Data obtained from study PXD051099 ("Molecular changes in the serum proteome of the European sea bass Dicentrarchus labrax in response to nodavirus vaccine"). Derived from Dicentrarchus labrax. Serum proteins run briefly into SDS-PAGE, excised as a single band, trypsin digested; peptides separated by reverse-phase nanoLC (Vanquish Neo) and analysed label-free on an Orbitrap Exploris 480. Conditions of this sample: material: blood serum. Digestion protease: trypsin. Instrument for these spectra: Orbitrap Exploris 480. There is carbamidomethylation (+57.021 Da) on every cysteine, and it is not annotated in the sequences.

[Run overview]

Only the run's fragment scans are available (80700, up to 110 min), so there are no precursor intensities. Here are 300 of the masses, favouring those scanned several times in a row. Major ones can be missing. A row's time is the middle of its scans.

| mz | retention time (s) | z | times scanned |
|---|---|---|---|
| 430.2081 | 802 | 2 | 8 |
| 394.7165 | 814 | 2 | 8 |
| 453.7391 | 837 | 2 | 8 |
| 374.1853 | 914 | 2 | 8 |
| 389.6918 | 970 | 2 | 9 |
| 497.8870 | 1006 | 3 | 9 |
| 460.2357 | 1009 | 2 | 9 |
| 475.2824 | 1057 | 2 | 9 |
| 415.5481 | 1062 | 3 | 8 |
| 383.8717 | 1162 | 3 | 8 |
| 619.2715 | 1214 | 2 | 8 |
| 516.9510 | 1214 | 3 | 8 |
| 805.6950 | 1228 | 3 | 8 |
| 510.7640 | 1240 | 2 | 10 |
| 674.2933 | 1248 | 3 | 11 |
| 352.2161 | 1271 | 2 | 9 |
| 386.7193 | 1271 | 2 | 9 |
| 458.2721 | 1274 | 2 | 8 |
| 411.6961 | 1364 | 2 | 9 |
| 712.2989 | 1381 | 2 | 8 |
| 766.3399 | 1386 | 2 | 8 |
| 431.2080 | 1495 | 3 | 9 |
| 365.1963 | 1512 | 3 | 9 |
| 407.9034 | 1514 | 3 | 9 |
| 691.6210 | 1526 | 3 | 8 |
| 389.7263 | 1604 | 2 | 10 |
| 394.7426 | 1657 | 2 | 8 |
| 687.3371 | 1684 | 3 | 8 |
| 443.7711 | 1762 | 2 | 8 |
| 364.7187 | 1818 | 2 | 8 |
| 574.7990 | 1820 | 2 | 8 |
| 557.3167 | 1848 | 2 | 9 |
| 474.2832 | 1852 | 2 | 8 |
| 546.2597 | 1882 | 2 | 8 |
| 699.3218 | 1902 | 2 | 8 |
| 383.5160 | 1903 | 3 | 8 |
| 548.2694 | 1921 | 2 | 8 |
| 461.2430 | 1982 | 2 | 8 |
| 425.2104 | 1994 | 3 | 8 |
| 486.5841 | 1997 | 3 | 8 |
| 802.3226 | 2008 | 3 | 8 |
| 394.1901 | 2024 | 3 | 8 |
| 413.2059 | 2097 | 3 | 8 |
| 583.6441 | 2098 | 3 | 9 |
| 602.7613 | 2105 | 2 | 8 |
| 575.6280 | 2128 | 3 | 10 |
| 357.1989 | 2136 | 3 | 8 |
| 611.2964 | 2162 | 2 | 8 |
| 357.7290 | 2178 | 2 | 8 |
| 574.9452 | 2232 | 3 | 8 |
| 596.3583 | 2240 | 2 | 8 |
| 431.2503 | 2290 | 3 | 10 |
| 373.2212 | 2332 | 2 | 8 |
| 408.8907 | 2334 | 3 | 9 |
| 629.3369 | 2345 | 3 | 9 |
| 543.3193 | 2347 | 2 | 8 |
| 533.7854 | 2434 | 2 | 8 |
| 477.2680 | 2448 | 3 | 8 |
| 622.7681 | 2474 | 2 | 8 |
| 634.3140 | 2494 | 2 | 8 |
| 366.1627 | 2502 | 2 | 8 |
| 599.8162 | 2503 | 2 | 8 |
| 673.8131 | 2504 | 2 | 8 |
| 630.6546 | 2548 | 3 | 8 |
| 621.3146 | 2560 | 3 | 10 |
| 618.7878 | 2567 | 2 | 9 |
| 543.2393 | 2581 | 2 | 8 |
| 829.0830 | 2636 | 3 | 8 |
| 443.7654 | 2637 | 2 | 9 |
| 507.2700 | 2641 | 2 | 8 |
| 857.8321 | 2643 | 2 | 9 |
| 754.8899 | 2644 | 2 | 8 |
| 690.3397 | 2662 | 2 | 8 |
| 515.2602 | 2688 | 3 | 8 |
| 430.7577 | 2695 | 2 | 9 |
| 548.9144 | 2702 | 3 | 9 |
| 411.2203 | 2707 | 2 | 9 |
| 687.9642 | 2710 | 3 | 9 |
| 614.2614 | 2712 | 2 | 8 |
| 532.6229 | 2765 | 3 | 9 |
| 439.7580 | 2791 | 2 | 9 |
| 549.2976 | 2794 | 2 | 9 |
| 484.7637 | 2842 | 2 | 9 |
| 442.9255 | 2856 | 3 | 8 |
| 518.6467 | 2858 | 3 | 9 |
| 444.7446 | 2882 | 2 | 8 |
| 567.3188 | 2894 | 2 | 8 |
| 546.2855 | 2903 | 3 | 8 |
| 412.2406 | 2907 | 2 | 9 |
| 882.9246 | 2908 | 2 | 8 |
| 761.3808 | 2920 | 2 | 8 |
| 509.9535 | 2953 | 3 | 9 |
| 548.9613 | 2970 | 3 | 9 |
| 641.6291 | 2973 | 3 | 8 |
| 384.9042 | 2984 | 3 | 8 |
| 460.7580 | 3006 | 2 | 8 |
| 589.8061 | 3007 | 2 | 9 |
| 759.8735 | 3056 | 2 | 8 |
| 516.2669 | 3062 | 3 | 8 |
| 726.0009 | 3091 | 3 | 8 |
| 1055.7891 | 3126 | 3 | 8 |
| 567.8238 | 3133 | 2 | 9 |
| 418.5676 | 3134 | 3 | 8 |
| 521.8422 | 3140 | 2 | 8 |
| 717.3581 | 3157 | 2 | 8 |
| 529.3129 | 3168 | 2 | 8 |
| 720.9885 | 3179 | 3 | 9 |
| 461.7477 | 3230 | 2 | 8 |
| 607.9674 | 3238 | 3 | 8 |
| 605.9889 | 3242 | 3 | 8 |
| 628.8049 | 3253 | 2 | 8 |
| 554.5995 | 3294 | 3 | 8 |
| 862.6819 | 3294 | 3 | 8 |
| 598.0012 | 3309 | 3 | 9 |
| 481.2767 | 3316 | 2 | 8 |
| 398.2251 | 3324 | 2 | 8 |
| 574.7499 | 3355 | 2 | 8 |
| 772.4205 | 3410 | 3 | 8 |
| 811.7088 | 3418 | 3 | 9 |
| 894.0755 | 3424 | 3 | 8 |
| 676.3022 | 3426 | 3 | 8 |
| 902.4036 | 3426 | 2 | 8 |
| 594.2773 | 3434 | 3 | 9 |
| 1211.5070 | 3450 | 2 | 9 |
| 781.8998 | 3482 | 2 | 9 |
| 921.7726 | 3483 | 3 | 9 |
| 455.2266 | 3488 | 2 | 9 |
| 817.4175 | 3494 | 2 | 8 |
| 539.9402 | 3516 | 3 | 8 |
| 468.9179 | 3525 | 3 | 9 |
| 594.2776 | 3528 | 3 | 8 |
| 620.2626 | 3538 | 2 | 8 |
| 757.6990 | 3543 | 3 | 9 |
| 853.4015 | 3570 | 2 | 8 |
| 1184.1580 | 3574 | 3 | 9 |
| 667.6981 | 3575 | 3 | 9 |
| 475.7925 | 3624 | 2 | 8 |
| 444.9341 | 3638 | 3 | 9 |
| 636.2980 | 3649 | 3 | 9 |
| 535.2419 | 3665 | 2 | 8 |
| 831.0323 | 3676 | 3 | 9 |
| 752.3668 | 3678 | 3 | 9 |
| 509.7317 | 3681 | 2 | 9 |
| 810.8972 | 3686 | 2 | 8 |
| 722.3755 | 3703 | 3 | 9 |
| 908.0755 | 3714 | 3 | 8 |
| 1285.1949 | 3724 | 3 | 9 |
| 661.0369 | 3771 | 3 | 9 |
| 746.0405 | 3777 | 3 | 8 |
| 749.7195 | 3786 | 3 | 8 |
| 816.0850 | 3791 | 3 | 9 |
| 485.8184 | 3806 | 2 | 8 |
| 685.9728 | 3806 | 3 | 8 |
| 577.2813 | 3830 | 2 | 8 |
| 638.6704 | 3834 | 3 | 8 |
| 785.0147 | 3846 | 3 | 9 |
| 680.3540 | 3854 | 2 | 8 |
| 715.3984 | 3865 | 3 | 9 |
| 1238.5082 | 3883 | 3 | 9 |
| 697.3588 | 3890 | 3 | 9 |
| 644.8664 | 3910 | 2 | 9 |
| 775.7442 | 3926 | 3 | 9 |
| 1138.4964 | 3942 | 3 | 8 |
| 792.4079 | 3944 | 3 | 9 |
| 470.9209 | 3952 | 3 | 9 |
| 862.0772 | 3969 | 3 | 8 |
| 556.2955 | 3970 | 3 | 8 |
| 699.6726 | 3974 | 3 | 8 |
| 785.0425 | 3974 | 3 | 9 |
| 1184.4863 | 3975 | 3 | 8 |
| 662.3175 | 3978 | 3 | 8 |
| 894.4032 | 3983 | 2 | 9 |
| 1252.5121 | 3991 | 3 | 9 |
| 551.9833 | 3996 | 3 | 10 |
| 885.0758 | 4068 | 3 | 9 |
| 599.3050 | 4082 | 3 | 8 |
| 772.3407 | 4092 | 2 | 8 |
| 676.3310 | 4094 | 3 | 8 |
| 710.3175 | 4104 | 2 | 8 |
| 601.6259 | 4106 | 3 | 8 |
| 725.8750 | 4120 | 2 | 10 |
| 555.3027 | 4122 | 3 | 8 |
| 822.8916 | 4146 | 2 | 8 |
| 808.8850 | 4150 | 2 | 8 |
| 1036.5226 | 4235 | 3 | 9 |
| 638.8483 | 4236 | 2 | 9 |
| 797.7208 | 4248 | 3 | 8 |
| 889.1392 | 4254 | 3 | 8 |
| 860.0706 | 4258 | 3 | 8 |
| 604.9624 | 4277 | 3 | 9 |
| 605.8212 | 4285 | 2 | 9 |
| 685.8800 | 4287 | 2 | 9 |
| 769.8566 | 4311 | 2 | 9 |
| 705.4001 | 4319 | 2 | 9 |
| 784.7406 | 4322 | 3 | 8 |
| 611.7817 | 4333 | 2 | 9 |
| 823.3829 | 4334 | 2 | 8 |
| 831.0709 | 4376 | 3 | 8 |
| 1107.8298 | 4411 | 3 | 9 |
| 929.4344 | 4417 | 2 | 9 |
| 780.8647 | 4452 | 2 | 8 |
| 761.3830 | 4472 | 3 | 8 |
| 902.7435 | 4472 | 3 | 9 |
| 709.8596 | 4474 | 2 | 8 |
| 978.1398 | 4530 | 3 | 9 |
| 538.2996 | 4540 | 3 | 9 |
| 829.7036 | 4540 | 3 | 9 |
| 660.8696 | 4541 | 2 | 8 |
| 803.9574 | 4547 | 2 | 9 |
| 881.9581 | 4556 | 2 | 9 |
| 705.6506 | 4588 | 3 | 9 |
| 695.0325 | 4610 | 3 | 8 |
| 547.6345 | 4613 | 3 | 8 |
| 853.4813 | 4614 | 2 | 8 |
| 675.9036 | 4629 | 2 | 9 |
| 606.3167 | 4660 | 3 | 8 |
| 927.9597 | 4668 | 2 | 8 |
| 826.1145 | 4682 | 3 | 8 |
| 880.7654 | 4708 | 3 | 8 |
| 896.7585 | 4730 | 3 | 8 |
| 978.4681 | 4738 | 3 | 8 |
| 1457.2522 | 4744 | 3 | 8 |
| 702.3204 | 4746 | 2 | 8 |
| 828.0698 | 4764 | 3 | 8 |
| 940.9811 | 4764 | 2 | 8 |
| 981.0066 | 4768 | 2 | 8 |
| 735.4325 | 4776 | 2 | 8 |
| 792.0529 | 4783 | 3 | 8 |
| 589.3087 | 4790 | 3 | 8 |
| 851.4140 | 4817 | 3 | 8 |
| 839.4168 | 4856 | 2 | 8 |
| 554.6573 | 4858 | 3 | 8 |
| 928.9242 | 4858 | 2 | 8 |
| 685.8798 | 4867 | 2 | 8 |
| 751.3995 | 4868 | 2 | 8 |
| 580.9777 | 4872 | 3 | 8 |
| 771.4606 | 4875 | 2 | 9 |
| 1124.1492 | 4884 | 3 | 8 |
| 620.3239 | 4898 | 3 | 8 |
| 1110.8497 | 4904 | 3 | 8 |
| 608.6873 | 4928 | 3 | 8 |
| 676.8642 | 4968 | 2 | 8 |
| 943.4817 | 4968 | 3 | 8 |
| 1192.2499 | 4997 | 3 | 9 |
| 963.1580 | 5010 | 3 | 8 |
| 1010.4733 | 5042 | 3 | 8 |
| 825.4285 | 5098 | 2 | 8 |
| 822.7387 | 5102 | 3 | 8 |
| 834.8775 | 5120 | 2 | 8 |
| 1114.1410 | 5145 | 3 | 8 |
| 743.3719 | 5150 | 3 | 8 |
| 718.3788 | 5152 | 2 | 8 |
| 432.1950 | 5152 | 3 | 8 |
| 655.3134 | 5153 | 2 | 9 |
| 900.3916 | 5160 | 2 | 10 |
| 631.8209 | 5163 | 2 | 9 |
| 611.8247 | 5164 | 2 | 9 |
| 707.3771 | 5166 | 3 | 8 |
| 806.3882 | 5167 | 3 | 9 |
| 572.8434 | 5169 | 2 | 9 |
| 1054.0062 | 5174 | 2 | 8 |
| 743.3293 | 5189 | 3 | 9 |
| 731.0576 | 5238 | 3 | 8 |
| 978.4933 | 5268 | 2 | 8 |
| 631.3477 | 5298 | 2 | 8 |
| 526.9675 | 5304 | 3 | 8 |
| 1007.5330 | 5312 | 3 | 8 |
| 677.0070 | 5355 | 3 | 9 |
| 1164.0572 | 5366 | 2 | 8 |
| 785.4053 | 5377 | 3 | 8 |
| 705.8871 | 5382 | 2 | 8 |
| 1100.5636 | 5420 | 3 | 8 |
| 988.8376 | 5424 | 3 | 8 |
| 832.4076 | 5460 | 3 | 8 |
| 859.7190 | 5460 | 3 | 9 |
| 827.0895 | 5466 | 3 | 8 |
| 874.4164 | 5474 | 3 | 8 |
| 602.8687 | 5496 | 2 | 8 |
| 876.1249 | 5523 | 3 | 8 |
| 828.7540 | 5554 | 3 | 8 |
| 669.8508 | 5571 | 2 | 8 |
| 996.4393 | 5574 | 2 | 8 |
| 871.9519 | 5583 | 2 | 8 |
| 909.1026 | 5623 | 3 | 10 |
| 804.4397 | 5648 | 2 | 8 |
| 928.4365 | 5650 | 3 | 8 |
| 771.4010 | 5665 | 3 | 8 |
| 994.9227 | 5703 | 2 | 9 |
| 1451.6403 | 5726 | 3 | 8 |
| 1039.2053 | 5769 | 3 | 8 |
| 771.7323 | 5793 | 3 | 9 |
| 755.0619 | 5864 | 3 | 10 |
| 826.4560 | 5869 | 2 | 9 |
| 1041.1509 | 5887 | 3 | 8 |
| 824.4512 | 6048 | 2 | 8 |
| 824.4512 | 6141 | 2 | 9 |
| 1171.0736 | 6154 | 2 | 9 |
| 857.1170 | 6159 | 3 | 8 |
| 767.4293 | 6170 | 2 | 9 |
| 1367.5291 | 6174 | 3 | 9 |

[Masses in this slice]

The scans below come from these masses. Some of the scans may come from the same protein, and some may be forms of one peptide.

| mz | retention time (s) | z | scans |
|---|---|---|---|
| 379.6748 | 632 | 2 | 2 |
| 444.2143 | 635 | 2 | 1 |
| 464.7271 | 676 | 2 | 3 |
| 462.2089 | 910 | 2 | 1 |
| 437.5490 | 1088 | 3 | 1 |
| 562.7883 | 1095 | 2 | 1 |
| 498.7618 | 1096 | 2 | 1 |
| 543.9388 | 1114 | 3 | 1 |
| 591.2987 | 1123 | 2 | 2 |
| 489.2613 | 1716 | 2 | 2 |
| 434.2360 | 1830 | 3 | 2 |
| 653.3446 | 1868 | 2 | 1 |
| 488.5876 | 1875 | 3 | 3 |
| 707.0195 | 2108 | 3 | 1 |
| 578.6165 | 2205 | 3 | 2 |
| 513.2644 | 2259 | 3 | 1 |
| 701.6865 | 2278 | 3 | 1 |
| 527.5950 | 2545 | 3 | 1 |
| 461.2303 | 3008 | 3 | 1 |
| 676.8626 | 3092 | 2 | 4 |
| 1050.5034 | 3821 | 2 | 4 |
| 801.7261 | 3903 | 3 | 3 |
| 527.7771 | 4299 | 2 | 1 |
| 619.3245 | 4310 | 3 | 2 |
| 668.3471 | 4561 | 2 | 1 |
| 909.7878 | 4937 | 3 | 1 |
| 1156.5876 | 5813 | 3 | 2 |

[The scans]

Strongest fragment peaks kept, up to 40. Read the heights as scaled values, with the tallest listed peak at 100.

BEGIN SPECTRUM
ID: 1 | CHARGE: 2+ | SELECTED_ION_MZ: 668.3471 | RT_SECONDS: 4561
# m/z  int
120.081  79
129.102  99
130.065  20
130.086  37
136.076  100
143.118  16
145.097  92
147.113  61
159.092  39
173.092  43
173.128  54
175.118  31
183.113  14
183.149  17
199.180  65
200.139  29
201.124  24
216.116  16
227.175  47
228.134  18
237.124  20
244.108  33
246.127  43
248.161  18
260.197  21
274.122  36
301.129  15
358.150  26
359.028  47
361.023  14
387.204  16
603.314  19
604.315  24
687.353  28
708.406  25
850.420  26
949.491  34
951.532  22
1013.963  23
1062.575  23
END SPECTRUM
Peak annotations: [(175.118, "y1"), (687.353, "y5"), (850.420, "y6"), (949.491, "y7"), (1062.575, "y8"), (274.122, "b2"), (387.204, "b3"), (246.127, "a2"), (136.076, "Y immonium"), (159.092, "W immonium")]
Proposed sequence: CLIVYPWTQR [85%]
From: Hemoglobin beta embryonic-2 (LOC127373149, A0A1L6V011) (or a close relative)

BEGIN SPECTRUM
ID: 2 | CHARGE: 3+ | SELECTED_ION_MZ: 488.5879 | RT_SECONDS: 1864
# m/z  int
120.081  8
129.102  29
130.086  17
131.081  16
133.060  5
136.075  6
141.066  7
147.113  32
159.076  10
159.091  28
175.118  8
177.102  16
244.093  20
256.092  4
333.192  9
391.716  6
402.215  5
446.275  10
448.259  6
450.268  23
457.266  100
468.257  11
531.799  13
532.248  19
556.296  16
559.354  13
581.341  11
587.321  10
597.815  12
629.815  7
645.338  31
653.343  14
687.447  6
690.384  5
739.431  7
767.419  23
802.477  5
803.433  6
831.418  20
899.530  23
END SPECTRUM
Peak annotations: [(175.118, "y1"), (559.354, "y5"), (687.447, "y6"), (802.477, "y7"), (899.530, "y8"), (450.268, "y8^2"), (531.799, "y9^2"), (653.343, "y11^2"), (159.076, "b2"), (587.321, "y10-NH3^2"), (141.066, "b2-H2O"), (256.092, "b3-H2O"), (131.081, "a2"), (136.075, "Y immonium")]
Proposed sequence: GTDQYPDKASIIR [99%]
From: Complement C1q subcomponent subunit C (C1QC, E6ZGC8)

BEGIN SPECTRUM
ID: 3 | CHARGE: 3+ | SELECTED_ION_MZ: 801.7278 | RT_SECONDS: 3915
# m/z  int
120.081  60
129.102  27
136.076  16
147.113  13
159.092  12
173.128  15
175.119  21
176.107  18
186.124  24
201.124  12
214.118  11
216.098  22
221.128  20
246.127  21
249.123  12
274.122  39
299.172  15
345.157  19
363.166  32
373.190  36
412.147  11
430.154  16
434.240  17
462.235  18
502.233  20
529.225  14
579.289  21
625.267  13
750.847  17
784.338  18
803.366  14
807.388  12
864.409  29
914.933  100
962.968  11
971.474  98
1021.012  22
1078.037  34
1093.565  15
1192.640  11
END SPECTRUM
Peak annotations: [(175.119, "y1"), (579.289, "y9^2"), (750.847, "y12^2"), (807.388, "y13^2"), (864.409, "y14^2"), (914.933, "y15^2"), (971.474, "y16^2"), (1021.012, "y17^2"), (1078.037, "y18^2"), (249.123, "b2"), (363.166, "b3"), (462.235, "b4"), (962.968, "y16-NH3^2"), (345.157, "b3-H2O"), (221.128, "a2"), (434.240, "a4"), (186.124, "internal NV-CO"), (214.118, "internal NV"), (216.098, "internal TN"), (120.081, "F immonium"), (136.076, "Y immonium")]
Proposed sequence: FTNVITNINNDYQTETGRFR [90%]
From: Complement C1q subcomponent subunit C (C1QC, E6ZGC8)

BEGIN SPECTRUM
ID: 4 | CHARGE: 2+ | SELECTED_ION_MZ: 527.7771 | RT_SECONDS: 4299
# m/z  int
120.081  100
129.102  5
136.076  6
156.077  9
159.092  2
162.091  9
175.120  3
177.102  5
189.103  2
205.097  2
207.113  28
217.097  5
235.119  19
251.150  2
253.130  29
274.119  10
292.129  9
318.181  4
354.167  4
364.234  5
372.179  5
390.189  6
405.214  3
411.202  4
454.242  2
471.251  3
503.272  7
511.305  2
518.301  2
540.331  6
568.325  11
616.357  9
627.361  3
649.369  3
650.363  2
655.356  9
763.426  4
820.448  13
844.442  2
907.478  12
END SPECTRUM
Peak annotations: [(156.077, "y1"), (253.130, "y2"), (390.189, "y3"), (503.272, "y4"), (616.357, "y5"), (763.426, "y6"), (820.448, "y7"), (907.478, "y8"), (454.242, "y8^2"), (292.129, "b3"), (235.119, "y2-H2O"), (372.179, "y3-H2O"), (217.097, "b2-H2O"), (274.119, "b3-H2O"), (207.113, "a2"), (177.102, "internal GF-CO"), (205.097, "internal GF"), (251.150, "internal LH"), (318.181, "internal GFL"), (364.234, "internal LLH"), (405.214, "internal SGFL"), (511.305, "internal FLLH"), (120.081, "F immonium")]
Proposed sequence: FSGFLLHPH [99%]
From: Complement C1q subcomponent subunit C (C1QC, E6ZGC8)

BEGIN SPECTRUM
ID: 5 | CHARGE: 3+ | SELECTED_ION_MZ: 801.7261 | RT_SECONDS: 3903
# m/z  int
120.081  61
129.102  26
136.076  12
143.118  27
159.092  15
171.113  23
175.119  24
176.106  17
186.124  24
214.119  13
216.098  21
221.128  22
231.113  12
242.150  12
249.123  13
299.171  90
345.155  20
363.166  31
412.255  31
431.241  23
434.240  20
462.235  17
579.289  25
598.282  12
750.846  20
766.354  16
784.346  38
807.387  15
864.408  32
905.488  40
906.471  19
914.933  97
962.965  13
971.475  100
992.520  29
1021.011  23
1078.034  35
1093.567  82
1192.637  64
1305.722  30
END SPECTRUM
The same precursor as scan 3 and at about the same time. The peaks in common include that scan's y9^2, y12^2, y13^2, y14^2, y15^2, y16^2, y17^2 and y18^2.
Peak annotations: [(175.119, "y1"), (579.289, "y9^2"), (750.846, "y12^2"), (807.387, "y13^2"), (864.408, "y14^2"), (914.933, "y15^2"), (971.475, "y16^2"), (1021.011, "y17^2"), (1078.034, "y18^2"), (249.123, "b2"), (363.166, "b3"), (462.235, "b4"), (962.965, "y16-NH3^2"), (231.113, "b2-H2O"), (345.155, "b3-H2O"), (221.128, "a2"), (434.240, "a4"), (186.124, "internal NV-CO"), (214.119, "internal NV"), (216.098, "internal TN"), (120.081, "F immonium"), (136.076, "Y immonium")]
Proposed sequence: FTNVITNINNDYQTETGRFR [90%]
From: Complement C1q subcomponent subunit C (C1QC, E6ZGC8)

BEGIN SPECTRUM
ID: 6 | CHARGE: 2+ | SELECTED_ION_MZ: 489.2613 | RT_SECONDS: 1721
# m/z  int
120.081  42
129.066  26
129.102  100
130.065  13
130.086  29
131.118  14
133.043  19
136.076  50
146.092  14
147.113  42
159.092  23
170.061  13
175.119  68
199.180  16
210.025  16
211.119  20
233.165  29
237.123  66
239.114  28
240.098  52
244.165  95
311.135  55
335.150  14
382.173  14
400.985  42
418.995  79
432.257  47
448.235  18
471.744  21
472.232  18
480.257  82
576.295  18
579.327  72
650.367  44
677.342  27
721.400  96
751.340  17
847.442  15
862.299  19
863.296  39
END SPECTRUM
Peak annotations: [(175.119, "y1"), (432.257, "y4"), (579.327, "y5"), (650.367, "y6"), (721.400, "y7"), (239.114, "b2-H2O"), (240.098, "b2-NH3"), (311.135, "b3-NH3"), (382.173, "b4-NH3"), (480.257, "precursor-H2O^2"), (120.081, "F immonium")]
Proposed sequence: QQAAFSVAR [99%]
From: Complement C1q subcomponent subunit C (C1QC, E6ZGC8)

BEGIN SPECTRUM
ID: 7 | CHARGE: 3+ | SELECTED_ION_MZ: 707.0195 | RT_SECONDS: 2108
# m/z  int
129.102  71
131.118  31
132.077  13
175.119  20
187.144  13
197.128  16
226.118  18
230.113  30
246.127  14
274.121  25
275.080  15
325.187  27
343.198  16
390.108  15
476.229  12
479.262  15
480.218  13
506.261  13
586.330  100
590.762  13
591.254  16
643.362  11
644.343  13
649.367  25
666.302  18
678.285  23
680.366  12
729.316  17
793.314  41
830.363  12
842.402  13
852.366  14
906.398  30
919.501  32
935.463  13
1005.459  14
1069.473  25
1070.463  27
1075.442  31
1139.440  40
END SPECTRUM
Peak annotations: [(479.262, "y4"), (649.367, "y6"), (325.187, "y6^2"), (919.501, "y9"), (830.363, "b9"), (129.102, "y1-H2O")]
Proposed sequence: DGGKGDKGDP(ox)GTVGNVGLGFQK [35%]
From: Complement C1q subcomponent subunit C (C1QC, E6ZGC8), if the peptide is right

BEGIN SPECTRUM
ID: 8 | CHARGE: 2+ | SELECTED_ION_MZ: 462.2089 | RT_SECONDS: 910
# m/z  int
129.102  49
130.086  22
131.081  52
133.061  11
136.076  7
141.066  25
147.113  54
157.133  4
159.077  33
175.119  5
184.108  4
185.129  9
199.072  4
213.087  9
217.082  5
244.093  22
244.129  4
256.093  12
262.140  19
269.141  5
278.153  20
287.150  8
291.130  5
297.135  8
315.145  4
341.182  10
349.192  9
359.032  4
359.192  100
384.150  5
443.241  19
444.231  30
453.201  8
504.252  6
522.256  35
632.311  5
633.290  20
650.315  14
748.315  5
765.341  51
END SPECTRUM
Against scan 2, the neutral mass is about 540.34 Da lighter. The peaks in common include scan 2's b2. Shifted by that mass: scan 2's y6 to 147.113 (y1 here), y7 to 262.140 (y2 here), y8 to 359.192 (y3 here).
Peak annotations: [(147.113, "y1"), (262.140, "y2"), (359.192, "y3"), (522.256, "y4"), (650.315, "y5"), (765.341, "y6"), (159.077, "b2"), (129.102, "y1-H2O"), (130.086, "y1-NH3"), (244.129, "y2-H2O"), (341.182, "y3-H2O"), (633.290, "y5-NH3"), (748.315, "y6-NH3"), (141.066, "b2-H2O"), (256.093, "b3-H2O"), (384.150, "b4-H2O"), (131.081, "a2"), (453.201, "precursor-H2O^2"), (199.072, "internal TD-H2O"), (213.087, "internal PD"), (217.082, "internal TD"), (244.093, "internal DQ"), (136.076, "Y immonium")]
Proposed sequence: GTDQYPDK [99%]
From: Complement C1q subcomponent subunit C (C1QC, E6ZGC8)

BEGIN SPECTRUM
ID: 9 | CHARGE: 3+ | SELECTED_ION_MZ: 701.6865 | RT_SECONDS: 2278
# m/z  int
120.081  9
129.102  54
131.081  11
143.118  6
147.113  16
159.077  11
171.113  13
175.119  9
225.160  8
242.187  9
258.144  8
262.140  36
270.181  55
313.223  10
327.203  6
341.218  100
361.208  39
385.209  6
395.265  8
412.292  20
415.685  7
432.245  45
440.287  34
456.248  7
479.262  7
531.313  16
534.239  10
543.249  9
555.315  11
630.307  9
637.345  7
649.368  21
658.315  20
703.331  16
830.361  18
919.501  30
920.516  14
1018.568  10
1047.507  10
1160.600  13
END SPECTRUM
Peak annotations: [(147.113, "y1"), (479.262, "y4"), (649.368, "y6"), (919.501, "y9"), (1018.568, "y10"), (637.345, "y13^2"), (658.315, "b7"), (830.361, "b9"), (415.685, "b9^2"), (543.249, "b12^2"), (129.102, "y1-H2O"), (258.144, "y2-NH3"), (534.239, "b12-H2O^2"), (270.181, "internal VGL"), (327.203, "internal VGLG"), (120.081, "F immonium")]
Proposed sequence: DGGKGDKGDPGTVGNVGLGFQK [90%]
From: Complement C1q subcomponent subunit C (C1QC, E6ZGC8)

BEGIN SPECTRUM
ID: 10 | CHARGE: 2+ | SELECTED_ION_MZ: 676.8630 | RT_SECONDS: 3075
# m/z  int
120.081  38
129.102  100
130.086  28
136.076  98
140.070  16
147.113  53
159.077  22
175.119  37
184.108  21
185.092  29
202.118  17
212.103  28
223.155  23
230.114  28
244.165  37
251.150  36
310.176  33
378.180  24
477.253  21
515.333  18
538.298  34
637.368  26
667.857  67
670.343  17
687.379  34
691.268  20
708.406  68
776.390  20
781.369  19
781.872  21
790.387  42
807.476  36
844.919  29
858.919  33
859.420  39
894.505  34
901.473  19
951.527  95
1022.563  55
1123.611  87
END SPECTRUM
Peak annotations: [(175.119, "y1"), (538.298, "y4"), (637.368, "y5"), (708.406, "y6"), (807.476, "y7"), (894.505, "y8"), (951.527, "y9"), (1022.563, "y10"), (1123.611, "y11"), (230.114, "b2"), (212.103, "b2-H2O"), (202.118, "a2"), (667.857, "precursor-H2O^2"), (136.076, "Y immonium")]
Proposed sequence: QTTAGSVAVYLSR [99%]
From: Complement C1q subcomponent subunit C (C1QC, E6ZGC8)

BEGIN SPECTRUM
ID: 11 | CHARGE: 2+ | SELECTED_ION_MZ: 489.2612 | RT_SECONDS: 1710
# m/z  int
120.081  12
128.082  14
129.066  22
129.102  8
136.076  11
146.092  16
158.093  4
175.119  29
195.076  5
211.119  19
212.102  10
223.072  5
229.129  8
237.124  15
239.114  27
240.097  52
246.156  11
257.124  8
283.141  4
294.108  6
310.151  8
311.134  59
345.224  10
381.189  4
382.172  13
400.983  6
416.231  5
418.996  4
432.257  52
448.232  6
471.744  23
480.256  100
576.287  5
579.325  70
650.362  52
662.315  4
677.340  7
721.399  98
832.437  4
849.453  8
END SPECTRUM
The same precursor as scan 6 and at about the same time. Recurring here: scan 6's y1, y4, y5, y6 and y7.
Peak annotations: [(175.119, "y1"), (246.156, "y2"), (345.224, "y3"), (432.257, "y4"), (579.325, "y5"), (650.362, "y6"), (721.399, "y7"), (849.453, "y8"), (257.124, "b2"), (158.093, "y1-NH3"), (832.437, "y8-NH3"), (416.231, "y8-H2O^2"), (239.114, "b2-H2O"), (240.097, "b2-NH3"), (310.151, "b3-H2O"), (311.134, "b3-NH3"), (381.189, "b4-H2O"), (382.172, "b4-NH3"), (229.129, "a2"), (480.256, "precursor-H2O^2"), (120.081, "F immonium")]
Proposed sequence: QQAAFSVAR [99%]
From: Complement C1q subcomponent subunit C (C1QC, E6ZGC8)

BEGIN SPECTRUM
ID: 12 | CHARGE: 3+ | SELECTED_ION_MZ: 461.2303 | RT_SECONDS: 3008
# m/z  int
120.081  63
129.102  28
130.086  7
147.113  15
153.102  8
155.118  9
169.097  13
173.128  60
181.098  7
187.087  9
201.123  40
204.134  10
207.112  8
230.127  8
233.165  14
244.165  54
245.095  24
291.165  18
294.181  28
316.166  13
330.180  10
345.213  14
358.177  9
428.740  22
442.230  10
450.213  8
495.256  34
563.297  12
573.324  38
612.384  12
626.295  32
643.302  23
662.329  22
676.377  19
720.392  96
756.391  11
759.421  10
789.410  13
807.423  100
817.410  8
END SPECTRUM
Peak annotations: [(147.113, "y1"), (204.134, "y2"), (291.165, "y3"), (495.256, "y5"), (626.295, "y6"), (643.302, "b7"), (756.391, "b8"), (129.102, "y1-H2O"), (130.086, "y1-NH3"), (120.081, "F immonium")]
Proposed sequence: GDKGDLGLMGFSGK [99%]
From: a variant or close relative of Complement C1q subcomponent subunit C (C1QC, E6ZGC8)

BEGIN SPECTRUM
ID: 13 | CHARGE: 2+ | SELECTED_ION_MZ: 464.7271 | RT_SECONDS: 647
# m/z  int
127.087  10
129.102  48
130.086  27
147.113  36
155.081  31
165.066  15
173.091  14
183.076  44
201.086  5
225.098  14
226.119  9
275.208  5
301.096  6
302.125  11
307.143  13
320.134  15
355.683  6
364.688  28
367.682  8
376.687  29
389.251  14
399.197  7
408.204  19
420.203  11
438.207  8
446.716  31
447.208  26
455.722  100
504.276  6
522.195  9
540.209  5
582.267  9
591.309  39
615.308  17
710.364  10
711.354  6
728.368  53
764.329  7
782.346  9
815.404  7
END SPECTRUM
Peak annotations: [(147.113, "y1"), (275.208, "y2"), (389.251, "y3"), (504.276, "y4"), (591.309, "y5"), (728.368, "y6"), (364.688, "y6^2"), (815.404, "y7"), (408.204, "y7^2"), (201.086, "b2"), (540.209, "b5"), (782.346, "b7"), (129.102, "y1-H2O"), (130.086, "y1-NH3"), (710.364, "y6-H2O"), (355.683, "y6-H2O^2"), (399.197, "y7-H2O^2"), (183.076, "b2-H2O"), (320.134, "b3-H2O"), (522.195, "b5-H2O"), (764.329, "b7-H2O"), (173.091, "a2"), (455.722, "precursor-H2O^2"), (225.098, "internal SH")]
Proposed sequence: (ac)-ASHSDNKK [90%]
From: Saxitoxin and tetrodotoxin-binding protein 1 (A0A8C4IPC3)

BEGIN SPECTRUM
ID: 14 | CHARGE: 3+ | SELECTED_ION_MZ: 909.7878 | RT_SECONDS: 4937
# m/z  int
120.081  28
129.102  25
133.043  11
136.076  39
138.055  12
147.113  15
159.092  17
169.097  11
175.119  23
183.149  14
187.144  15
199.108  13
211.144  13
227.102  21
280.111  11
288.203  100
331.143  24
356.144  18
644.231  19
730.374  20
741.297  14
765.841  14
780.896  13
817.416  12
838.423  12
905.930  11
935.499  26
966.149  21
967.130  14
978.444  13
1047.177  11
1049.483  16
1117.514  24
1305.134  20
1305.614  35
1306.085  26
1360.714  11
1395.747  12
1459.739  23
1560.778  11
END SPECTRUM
Peak annotations: no assignments
Proposed sequence: unidentified

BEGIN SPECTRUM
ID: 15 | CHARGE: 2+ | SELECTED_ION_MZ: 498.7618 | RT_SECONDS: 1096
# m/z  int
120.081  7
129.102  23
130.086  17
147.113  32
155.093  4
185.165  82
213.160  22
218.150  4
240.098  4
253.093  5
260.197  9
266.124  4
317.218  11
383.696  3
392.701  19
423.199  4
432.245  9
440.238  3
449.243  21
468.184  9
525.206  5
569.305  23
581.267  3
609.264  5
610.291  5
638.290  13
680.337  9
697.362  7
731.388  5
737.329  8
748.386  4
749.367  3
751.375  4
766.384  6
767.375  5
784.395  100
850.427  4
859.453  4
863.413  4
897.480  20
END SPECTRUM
Peak annotations: [(147.113, "y1"), (260.197, "y2"), (731.388, "y6"), (859.453, "y7"), (266.124, "b2"), (609.264, "b5"), (129.102, "y1-H2O"), (130.086, "y1-NH3"), (581.267, "a5")]
Proposed sequence: HQDVEQLK [90%]
From: Saxitoxin and tetrodotoxin-binding protein 1 (A0A8C4IPC3)

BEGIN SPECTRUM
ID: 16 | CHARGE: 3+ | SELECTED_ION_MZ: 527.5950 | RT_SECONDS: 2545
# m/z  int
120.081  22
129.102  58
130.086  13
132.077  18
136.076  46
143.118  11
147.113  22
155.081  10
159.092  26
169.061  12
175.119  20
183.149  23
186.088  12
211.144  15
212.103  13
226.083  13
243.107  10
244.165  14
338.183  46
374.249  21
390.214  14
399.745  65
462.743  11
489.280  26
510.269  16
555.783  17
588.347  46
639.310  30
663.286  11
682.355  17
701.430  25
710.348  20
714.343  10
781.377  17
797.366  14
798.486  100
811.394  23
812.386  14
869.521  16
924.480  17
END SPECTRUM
Peak annotations: [(175.119, "y1"), (338.183, "y2"), (682.355, "y5"), (811.394, "y6"), (924.480, "y7"), (462.743, "y7^2"), (555.783, "y8^2"), (243.107, "b2"), (226.083, "b2-NH3"), (136.076, "Y immonium"), (159.092, "W immonium")]
Proposed sequence: NQEVWLETKDYR [99%]
From: Complement C1q subcomponent subunit C (C1QC, E6ZGC8)

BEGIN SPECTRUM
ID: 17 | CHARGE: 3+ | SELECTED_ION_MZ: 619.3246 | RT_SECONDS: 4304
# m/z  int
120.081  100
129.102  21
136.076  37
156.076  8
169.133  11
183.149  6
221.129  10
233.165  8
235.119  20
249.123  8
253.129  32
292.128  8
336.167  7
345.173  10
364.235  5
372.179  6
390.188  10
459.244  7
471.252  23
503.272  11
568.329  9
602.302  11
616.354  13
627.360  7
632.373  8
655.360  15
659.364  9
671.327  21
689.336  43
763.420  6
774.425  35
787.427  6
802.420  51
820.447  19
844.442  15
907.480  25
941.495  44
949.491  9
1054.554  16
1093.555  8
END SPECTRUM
Compared with scan 4, the neutral mass is about 801.41 Da heavier. The peaks in common include scan 4's y1, y2, y3, y4, y5, y6, y7 and y8. Shifted by that mass: scan 4's b3 to 1093.555 (b11 here).
Peak annotations: [(156.076, "y1"), (253.129, "y2"), (390.188, "y3"), (503.272, "y4"), (616.354, "y5"), (763.420, "y6"), (820.447, "y7"), (907.480, "y8"), (1054.554, "y9"), (602.302, "b6"), (689.336, "b7"), (345.173, "b7^2"), (802.420, "b8"), (949.491, "b9"), (1093.555, "b11"), (235.119, "y2-H2O"), (372.179, "y3-H2O"), (671.327, "b7-H2O"), (336.167, "b7-H2O^2"), (774.425, "a8"), (292.128, "internal AGY"), (364.235, "internal LLH"), (120.081, "F immonium"), (136.076, "Y immonium")]
Proposed sequence: GRPAGYSIFSGFLLHPH [99%]
From: Complement C1q subcomponent subunit C (C1QC, E6ZGC8)

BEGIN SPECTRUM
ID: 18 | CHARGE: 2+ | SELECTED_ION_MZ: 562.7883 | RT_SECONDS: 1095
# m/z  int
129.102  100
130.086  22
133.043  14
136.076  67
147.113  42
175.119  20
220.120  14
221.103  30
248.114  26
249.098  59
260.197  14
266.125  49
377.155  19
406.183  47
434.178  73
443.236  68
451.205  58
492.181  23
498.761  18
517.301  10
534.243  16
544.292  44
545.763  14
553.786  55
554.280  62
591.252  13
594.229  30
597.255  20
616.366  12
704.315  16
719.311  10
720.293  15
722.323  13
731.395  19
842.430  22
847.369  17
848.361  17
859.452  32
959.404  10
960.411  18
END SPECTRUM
Against scan 15, this peptide measures about 128.05 Da heavier. Recurring here: that scan's y1, y2, y6 and y7.
Peak annotations: [(147.113, "y1"), (260.197, "y2"), (517.301, "y4"), (616.366, "y5"), (731.395, "y6"), (859.452, "y7"), (498.761, "y8^2"), (266.125, "b2"), (129.102, "y1-H2O"), (130.086, "y1-NH3"), (842.430, "y7-NH3"), (248.114, "b2-H2O"), (249.098, "b2-NH3"), (377.155, "b3-NH3"), (492.181, "b4-NH3"), (591.252, "b5-NH3"), (719.311, "b6-H2O"), (720.293, "b6-NH3"), (847.369, "b7-H2O"), (848.361, "b7-NH3"), (553.786, "precursor-H2O^2"), (554.280, "precursor-NH3^2")]
Proposed sequence: QHQDVEQLK [99%]
From: Saxitoxin and tetrodotoxin-binding protein 1 (A0A8C4IPC3)

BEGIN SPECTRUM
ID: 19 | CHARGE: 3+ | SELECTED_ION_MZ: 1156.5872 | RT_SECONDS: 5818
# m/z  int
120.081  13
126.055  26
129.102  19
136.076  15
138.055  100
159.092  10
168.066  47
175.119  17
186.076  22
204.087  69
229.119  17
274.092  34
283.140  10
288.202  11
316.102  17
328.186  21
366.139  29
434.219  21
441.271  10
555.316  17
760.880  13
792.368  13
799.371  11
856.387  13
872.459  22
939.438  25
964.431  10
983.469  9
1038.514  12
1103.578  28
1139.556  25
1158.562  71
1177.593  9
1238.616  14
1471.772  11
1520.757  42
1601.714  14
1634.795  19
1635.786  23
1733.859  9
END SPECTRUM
Peak annotations: no assignments
Proposed sequence: unidentified

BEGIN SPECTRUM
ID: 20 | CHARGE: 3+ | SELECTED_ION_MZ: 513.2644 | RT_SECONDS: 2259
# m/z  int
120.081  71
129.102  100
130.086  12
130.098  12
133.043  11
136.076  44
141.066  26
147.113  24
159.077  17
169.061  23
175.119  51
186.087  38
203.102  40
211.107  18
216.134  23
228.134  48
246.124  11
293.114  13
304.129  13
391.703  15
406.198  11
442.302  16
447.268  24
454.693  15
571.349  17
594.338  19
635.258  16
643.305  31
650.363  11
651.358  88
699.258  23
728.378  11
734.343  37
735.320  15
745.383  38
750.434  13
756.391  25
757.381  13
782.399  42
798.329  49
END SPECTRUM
Relative to scan 12, this peptide measures about 156.10 Da heavier. Shared peaks include scan 12's b7 and b8. Moved by the same mass: that scan's y3 to 447.268 (y4 here), y5 to 651.358 (y6 here), y6 to 782.399 (y7 here).
Peak annotations: [(175.119, "y1"), (447.268, "y4"), (594.338, "y5"), (651.358, "y6"), (782.399, "y7"), (391.703, "y7^2"), (643.305, "b7"), (756.391, "b8"), (120.081, "F immonium")]
Proposed sequence: GDKGDLGLMGFSGKR [90%]
From: a variant or close relative of Complement C1q subcomponent subunit C (C1QC, E6ZGC8)

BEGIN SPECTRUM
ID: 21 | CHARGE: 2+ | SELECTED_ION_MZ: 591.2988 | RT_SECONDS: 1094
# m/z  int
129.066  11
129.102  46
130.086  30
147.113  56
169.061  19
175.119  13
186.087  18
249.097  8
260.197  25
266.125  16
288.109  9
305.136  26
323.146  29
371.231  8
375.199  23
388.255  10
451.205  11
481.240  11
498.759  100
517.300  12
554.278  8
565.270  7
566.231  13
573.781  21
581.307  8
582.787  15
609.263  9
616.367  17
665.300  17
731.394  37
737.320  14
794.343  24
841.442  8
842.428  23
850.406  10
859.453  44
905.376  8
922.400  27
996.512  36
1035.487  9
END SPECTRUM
Relative to scan 18, the neutral mass is about 57.02 Da heavier. Shared peaks include that scan's y1, y2, y4, y5, y6, y7 and y8^2. Moved by the same mass: that scan's b2 to 323.146 (b3 here).
Peak annotations: [(147.113, "y1"), (260.197, "y2"), (388.255, "y3"), (517.300, "y4"), (616.367, "y5"), (731.394, "y6"), (859.453, "y7"), (996.512, "y8"), (498.759, "y8^2"), (186.087, "b2"), (323.146, "b3"), (451.205, "b4"), (566.231, "b5"), (665.300, "b6"), (794.343, "b7"), (922.400, "b8"), (1035.487, "b9"), (129.102, "y1-H2O"), (130.086, "y1-NH3"), (371.231, "y3-NH3"), (841.442, "y7-H2O"), (842.428, "y7-NH3"), (554.278, "y9-NH3^2"), (169.061, "b2-NH3"), (305.136, "b3-H2O"), (905.376, "b8-NH3"), (582.787, "precursor-NH3^2"), (266.125, "internal QH")]
Proposed sequence: GQHQDVEQLK [99%]
From: Saxitoxin and tetrodotoxin-binding protein 1 (A0A8C4IPC3)

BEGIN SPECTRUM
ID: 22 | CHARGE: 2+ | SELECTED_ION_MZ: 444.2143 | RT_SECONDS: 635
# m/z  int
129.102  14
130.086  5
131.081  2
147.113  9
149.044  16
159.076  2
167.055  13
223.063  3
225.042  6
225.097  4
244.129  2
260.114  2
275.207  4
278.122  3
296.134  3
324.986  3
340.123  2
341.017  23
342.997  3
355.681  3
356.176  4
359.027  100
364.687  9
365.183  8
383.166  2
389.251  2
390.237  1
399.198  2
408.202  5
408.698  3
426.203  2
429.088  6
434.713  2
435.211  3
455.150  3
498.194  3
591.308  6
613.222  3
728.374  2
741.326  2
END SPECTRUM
Against scan 13, this peptide measures about 41.03 Da lighter. Recurring here: that scan's y1 and y2. Shifted by that mass: scan 13's b7 to 741.326.
Peak annotations: [(147.113, "y1"), (275.207, "y2"), (390.237, "y3"), (365.183, "y6^2"), (408.698, "y7^2"), (159.076, "b2"), (296.134, "b3"), (383.166, "b4"), (498.194, "b5"), (613.222, "b6"), (741.326, "b7"), (129.102, "y1-H2O"), (130.086, "y1-NH3"), (244.129, "y4-H2O^2"), (356.176, "y6-H2O^2"), (278.122, "b3-H2O"), (131.081, "a2"), (435.211, "precursor-H2O^2")]
Proposed sequence: ASHSDN(deam)KK [98%]
From: Saxitoxin and tetrodotoxin-binding protein 1 (A0A8C4IPC3)

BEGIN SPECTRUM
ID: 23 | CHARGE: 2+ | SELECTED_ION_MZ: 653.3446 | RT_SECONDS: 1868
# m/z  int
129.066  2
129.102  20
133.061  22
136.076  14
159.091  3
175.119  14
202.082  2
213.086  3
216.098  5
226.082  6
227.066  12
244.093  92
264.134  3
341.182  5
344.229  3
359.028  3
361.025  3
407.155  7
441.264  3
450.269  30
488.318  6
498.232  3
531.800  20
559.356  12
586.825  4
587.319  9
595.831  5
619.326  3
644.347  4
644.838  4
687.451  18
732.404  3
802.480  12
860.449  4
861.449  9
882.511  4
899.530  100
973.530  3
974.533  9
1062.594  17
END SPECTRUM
Against scan 2, the neutral mass is about 158.07 Da lighter. Shared peaks include scan 2's y1, y5, y6, y7, y8, y8^2 and y9^2.
Peak annotations: [(175.119, "y1"), (488.318, "y4"), (559.356, "y5"), (687.451, "y6"), (344.229, "y6^2"), (802.480, "y7"), (899.530, "y8"), (450.269, "y8^2"), (1062.594, "y9"), (531.800, "y9^2"), (595.831, "y10^2"), (244.093, "b2"), (407.155, "b3"), (882.511, "y8-NH3"), (441.264, "y8-H2O^2"), (586.825, "y10-H2O^2"), (587.319, "y10-NH3^2"), (226.082, "b2-H2O"), (227.066, "b2-NH3"), (216.098, "a2"), (213.086, "internal PD"), (341.182, "internal PDK"), (136.076, "Y immonium")]
Proposed sequence: DQYPDKASIIR [99%]
From: Complement C1q subcomponent subunit C (C1QC, E6ZGC8)

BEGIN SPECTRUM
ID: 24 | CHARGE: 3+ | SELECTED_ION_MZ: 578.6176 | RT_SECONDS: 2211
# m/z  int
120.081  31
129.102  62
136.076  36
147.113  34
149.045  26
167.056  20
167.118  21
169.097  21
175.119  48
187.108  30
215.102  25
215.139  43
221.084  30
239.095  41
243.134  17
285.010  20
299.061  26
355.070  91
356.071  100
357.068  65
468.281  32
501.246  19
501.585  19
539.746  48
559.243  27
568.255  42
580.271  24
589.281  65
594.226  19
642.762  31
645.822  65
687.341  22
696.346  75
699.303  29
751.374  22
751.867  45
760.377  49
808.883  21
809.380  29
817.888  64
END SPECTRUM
Peak annotations: [(175.119, "y1"), (468.281, "y3"), (539.746, "y8^2"), (589.281, "y9^2"), (645.822, "y10^2"), (696.346, "y11^2"), (760.377, "y12^2"), (817.888, "y13^2"), (215.102, "b2"), (580.271, "y9-H2O^2"), (687.341, "y11-H2O^2"), (751.374, "y12-H2O^2"), (751.867, "y12-NH3^2"), (808.883, "y13-H2O^2"), (809.380, "y13-NH3^2"), (187.108, "a2"), (215.139, "internal TL"), (120.081, "F immonium")]
Proposed sequence: VDQTLVTSFCDHRR [99%]
From: Complement C1q subcomponent subunit C (C1QC, E6ZGC8)

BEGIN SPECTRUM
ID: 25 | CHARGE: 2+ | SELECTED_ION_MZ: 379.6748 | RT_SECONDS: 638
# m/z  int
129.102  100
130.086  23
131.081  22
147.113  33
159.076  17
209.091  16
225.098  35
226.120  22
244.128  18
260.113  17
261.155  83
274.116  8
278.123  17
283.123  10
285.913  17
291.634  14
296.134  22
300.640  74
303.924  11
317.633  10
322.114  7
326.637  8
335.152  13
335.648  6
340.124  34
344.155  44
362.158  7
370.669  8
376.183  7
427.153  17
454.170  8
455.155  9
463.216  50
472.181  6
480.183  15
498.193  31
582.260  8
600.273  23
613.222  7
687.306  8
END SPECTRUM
Compared with scan 22, the neutral mass is about 129.08 Da lighter. Recurring here: scan 22's b2, b3, b5 and y1. Moved by the same mass, divided by the ion's charge: that scan's y3 to 261.155 (y2 here), y6^2 to 300.640 (y5^2 here), y7^2 to 344.155 (y6^2 here).
Peak annotations: [(147.113, "y1"), (261.155, "y2"), (376.183, "y3"), (463.216, "y4"), (600.273, "y5"), (300.640, "y5^2"), (687.306, "y6"), (344.155, "y6^2"), (159.076, "b2"), (296.134, "b3"), (498.193, "b5"), (129.102, "y1-H2O"), (130.086, "y1-NH3"), (244.128, "y2-NH3"), (582.260, "y5-H2O"), (291.634, "y5-H2O^2"), (335.152, "y6-H2O^2"), (278.123, "b3-H2O"), (480.183, "b5-H2O"), (131.081, "a2"), (370.669, "precursor-H2O^2"), (225.098, "internal SH"), (322.114, "internal HSD-H2O"), (340.124, "internal HSD"), (427.153, "internal SHSD"), (454.170, "internal HSDN")]
Proposed sequence: ASHSDNK [99%]
From: Saxitoxin and tetrodotoxin-binding protein 1 (A0A8C4IPC3)

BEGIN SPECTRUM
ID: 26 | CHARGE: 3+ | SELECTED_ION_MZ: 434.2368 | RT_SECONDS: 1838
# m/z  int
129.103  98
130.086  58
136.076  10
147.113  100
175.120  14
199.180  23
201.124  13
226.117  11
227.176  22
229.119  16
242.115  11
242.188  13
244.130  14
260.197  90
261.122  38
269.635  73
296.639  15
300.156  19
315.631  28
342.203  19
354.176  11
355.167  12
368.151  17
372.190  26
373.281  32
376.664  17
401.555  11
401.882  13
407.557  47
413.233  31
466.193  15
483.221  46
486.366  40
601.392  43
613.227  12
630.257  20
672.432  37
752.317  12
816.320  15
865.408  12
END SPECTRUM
Peak annotations: no assignments
Proposed sequence: unknown

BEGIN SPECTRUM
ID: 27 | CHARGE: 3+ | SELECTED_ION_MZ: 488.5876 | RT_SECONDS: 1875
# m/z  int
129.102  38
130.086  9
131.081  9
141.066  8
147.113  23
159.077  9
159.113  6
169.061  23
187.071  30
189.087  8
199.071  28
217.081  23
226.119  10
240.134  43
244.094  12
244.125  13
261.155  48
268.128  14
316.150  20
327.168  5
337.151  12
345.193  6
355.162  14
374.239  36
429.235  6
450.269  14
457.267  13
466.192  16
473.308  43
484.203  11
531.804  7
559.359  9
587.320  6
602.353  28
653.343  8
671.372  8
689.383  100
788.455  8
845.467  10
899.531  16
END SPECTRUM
The same precursor as scan 2 and at about the same time. The peaks in common include that scan's b2, y5, y8, y8^2, y9^2 and y11^2.
Peak annotations: [(559.359, "y5"), (899.531, "y8"), (450.269, "y8^2"), (531.804, "y9^2"), (653.343, "y11^2"), (159.077, "b2"), (587.320, "y10-NH3^2"), (141.066, "b2-H2O"), (131.081, "a2")]
Proposed sequence: GTDQYPDKASIIR [90%]
From: Complement C1q subcomponent subunit C (C1QC, E6ZGC8)
Likely co-fragmented peptide: EGVSEVLNK (2+), giving y1 147.113, b2 187.071, y2 261.155, y3 374.239, y4 473.308, y5 602.353, y6 689.383, y7 788.455

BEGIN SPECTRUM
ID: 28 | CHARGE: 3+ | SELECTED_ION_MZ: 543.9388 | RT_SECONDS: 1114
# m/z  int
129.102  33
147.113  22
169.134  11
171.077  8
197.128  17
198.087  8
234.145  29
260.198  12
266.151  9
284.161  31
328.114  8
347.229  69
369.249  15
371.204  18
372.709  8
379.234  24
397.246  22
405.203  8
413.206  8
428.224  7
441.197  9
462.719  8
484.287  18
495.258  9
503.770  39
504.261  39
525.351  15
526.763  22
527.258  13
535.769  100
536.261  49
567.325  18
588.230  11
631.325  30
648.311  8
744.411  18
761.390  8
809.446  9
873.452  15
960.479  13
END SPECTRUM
Peak annotations: [(648.311, "y5"), (761.390, "y6")]
Proposed sequence: ASHSDN(deam)KKLAECLR [60%]
From: Saxitoxin and tetrodotoxin-binding protein 1 (A0A8C4IPC3), if the peptide is right

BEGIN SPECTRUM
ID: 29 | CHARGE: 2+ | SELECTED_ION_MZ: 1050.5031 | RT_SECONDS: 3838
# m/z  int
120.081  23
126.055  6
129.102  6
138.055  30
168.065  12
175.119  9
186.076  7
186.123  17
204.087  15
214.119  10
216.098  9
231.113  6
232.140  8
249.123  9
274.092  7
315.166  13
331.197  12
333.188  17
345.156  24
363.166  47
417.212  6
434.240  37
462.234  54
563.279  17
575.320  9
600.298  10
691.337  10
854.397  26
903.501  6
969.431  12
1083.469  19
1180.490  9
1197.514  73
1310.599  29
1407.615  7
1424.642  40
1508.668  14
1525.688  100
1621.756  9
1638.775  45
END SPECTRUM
Compared with scan 5, the neutral mass is about 303.16 Da lighter. The peaks in common include that scan's b2, b3, b4 and y1.
Peak annotations: [(175.119, "y1"), (232.140, "y2"), (333.188, "y3"), (563.279, "y5"), (691.337, "y6"), (854.397, "y7"), (969.431, "y8"), (1083.469, "y9"), (1197.514, "y10"), (1310.599, "y11"), (1424.642, "y12"), (1525.688, "y13"), (249.123, "b2"), (363.166, "b3"), (462.234, "b4"), (575.320, "b5"), (903.501, "b8"), (1638.775, "b14"), (1180.490, "y10-NH3"), (1407.615, "y12-NH3"), (1508.668, "y13-NH3"), (231.113, "b2-H2O"), (345.156, "b3-H2O"), (1621.756, "b14-NH3"), (434.240, "a4"), (186.123, "internal NV-CO"), (214.119, "internal NV"), (216.098, "internal TN"), (315.166, "internal TNV"), (120.081, "F immonium")]
Proposed sequence: FTNVITNINNDYQTETGR [99%]
From: Complement C1q subcomponent subunit C (C1QC, E6ZGC8)

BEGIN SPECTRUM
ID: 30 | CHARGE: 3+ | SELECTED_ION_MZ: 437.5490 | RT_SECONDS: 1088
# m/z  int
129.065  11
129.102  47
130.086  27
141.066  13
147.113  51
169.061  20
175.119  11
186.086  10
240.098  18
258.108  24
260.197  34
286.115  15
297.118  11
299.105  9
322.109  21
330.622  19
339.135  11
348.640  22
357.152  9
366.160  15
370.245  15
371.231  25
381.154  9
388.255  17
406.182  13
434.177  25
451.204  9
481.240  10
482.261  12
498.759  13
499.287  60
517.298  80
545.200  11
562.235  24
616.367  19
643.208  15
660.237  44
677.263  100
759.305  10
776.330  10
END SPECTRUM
Relative to scan 21, the neutral mass is about 129.04 Da heavier. Shared peaks include that scan's y1, y2, y3, y4, y5 and y8^2.
Peak annotations: [(147.113, "y1"), (260.197, "y2"), (388.255, "y3"), (517.298, "y4"), (616.367, "y5"), (498.759, "y8^2"), (129.102, "y1-H2O"), (130.086, "y1-NH3"), (370.245, "y3-H2O"), (371.231, "y3-NH3"), (499.287, "y4-H2O"), (169.061, "b2-H2O"), (297.118, "b3-H2O"), (434.177, "b4-H2O"), (562.235, "b5-H2O"), (677.263, "b6-H2O"), (339.135, "b6-H2O^2"), (776.330, "b7-H2O"), (186.086, "internal GQ"), (240.098, "internal EQ-H2O"), (258.108, "internal EQ"), (381.154, "internal HQD"), (451.204, "internal GQHQ")]
Proposed sequence: EGQHQDVEQLK [99%]
From: Saxitoxin and tetrodotoxin-binding protein 1 (A0A8C4IPC3)

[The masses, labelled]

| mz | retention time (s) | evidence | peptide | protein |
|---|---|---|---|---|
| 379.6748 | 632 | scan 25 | ASHSDNK | Saxitoxin and tetrodotoxin-binding protein 1 (A0A8C4IPC3) |
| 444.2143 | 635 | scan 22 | ASHSDN(deam)KK | Saxitoxin and tetrodotoxin-binding protein 1 (A0A8C4IPC3) |
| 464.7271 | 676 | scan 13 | (ac)-ASHSDNKK | Saxitoxin and tetrodotoxin-binding protein 1 (A0A8C4IPC3) |
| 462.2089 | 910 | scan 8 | GTDQYPDK | C1QC |
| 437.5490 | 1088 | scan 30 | EGQHQDVEQLK | Saxitoxin and tetrodotoxin-binding protein 1 (A0A8C4IPC3) |
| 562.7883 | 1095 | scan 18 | QHQDVEQLK | Saxitoxin and tetrodotoxin-binding protein 1 (A0A8C4IPC3) |
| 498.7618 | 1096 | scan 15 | HQDVEQLK | Saxitoxin and tetrodotoxin-binding protein 1 (A0A8C4IPC3) |
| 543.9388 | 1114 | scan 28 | ASHSDN(deam)KKLAECLR (uncertain) | Saxitoxin and tetrodotoxin-binding protein 1 (A0A8C4IPC3), if the peptide is right |
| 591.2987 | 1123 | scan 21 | GQHQDVEQLK | Saxitoxin and tetrodotoxin-binding protein 1 (A0A8C4IPC3) |
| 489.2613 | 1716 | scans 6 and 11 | QQAAFSVAR | C1QC |
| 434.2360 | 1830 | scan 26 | no label | - |
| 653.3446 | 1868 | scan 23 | DQYPDKASIIR | C1QC |
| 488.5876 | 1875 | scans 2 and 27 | GTDQYPDKASIIR | C1QC |
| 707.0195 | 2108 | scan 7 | DGGKGDKGDP(ox)GTVGNVGLGFQK (only a guess) | C1QC, if the peptide is right |
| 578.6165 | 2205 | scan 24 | VDQTLVTSFCDHRR | C1QC |
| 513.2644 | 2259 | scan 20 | GDKGDLGLMGFSGKR | a variant or close relative of C1QC |
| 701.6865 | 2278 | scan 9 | DGGKGDKGDPGTVGNVGLGFQK | C1QC |
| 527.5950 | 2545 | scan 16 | NQEVWLETKDYR | C1QC |
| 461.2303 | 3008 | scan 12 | GDKGDLGLMGFSGK | a variant or close relative of C1QC |
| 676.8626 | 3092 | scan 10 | QTTAGSVAVYLSR | C1QC |
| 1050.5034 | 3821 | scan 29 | FTNVITNINNDYQTETGR | C1QC |
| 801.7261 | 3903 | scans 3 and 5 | FTNVITNINNDYQTETGRFR | C1QC |
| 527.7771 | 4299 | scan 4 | FSGFLLHPH | C1QC |
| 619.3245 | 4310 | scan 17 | GRPAGYSIFSGFLLHPH | C1QC |
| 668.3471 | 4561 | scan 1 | CLIVYPWTQR | Hemoglobin beta embryonic-2 (A0A1L6V011) (or a close relative) |
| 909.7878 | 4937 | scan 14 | no label | - |
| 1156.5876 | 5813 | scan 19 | no label | - |

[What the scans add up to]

- Scans 2, 3, 4, 5, 6, 8, 9, 10, 11, 12, 16, 17, 20, 23, 24, 27 and 29: 14 peptides of Complement C1q subcomponent subunit C (C1QC, E6ZGC8) or of its close relatives. Scan 7 may belong here too.
- Scans 13, 15, 18, 21, 22, 25 and 30: 6 peptides of Saxitoxin and tetrodotoxin-binding protein 1 (A0A8C4IPC3). These scans cover residues 154-172 of its 212 residues. Scan 28 may belong here too.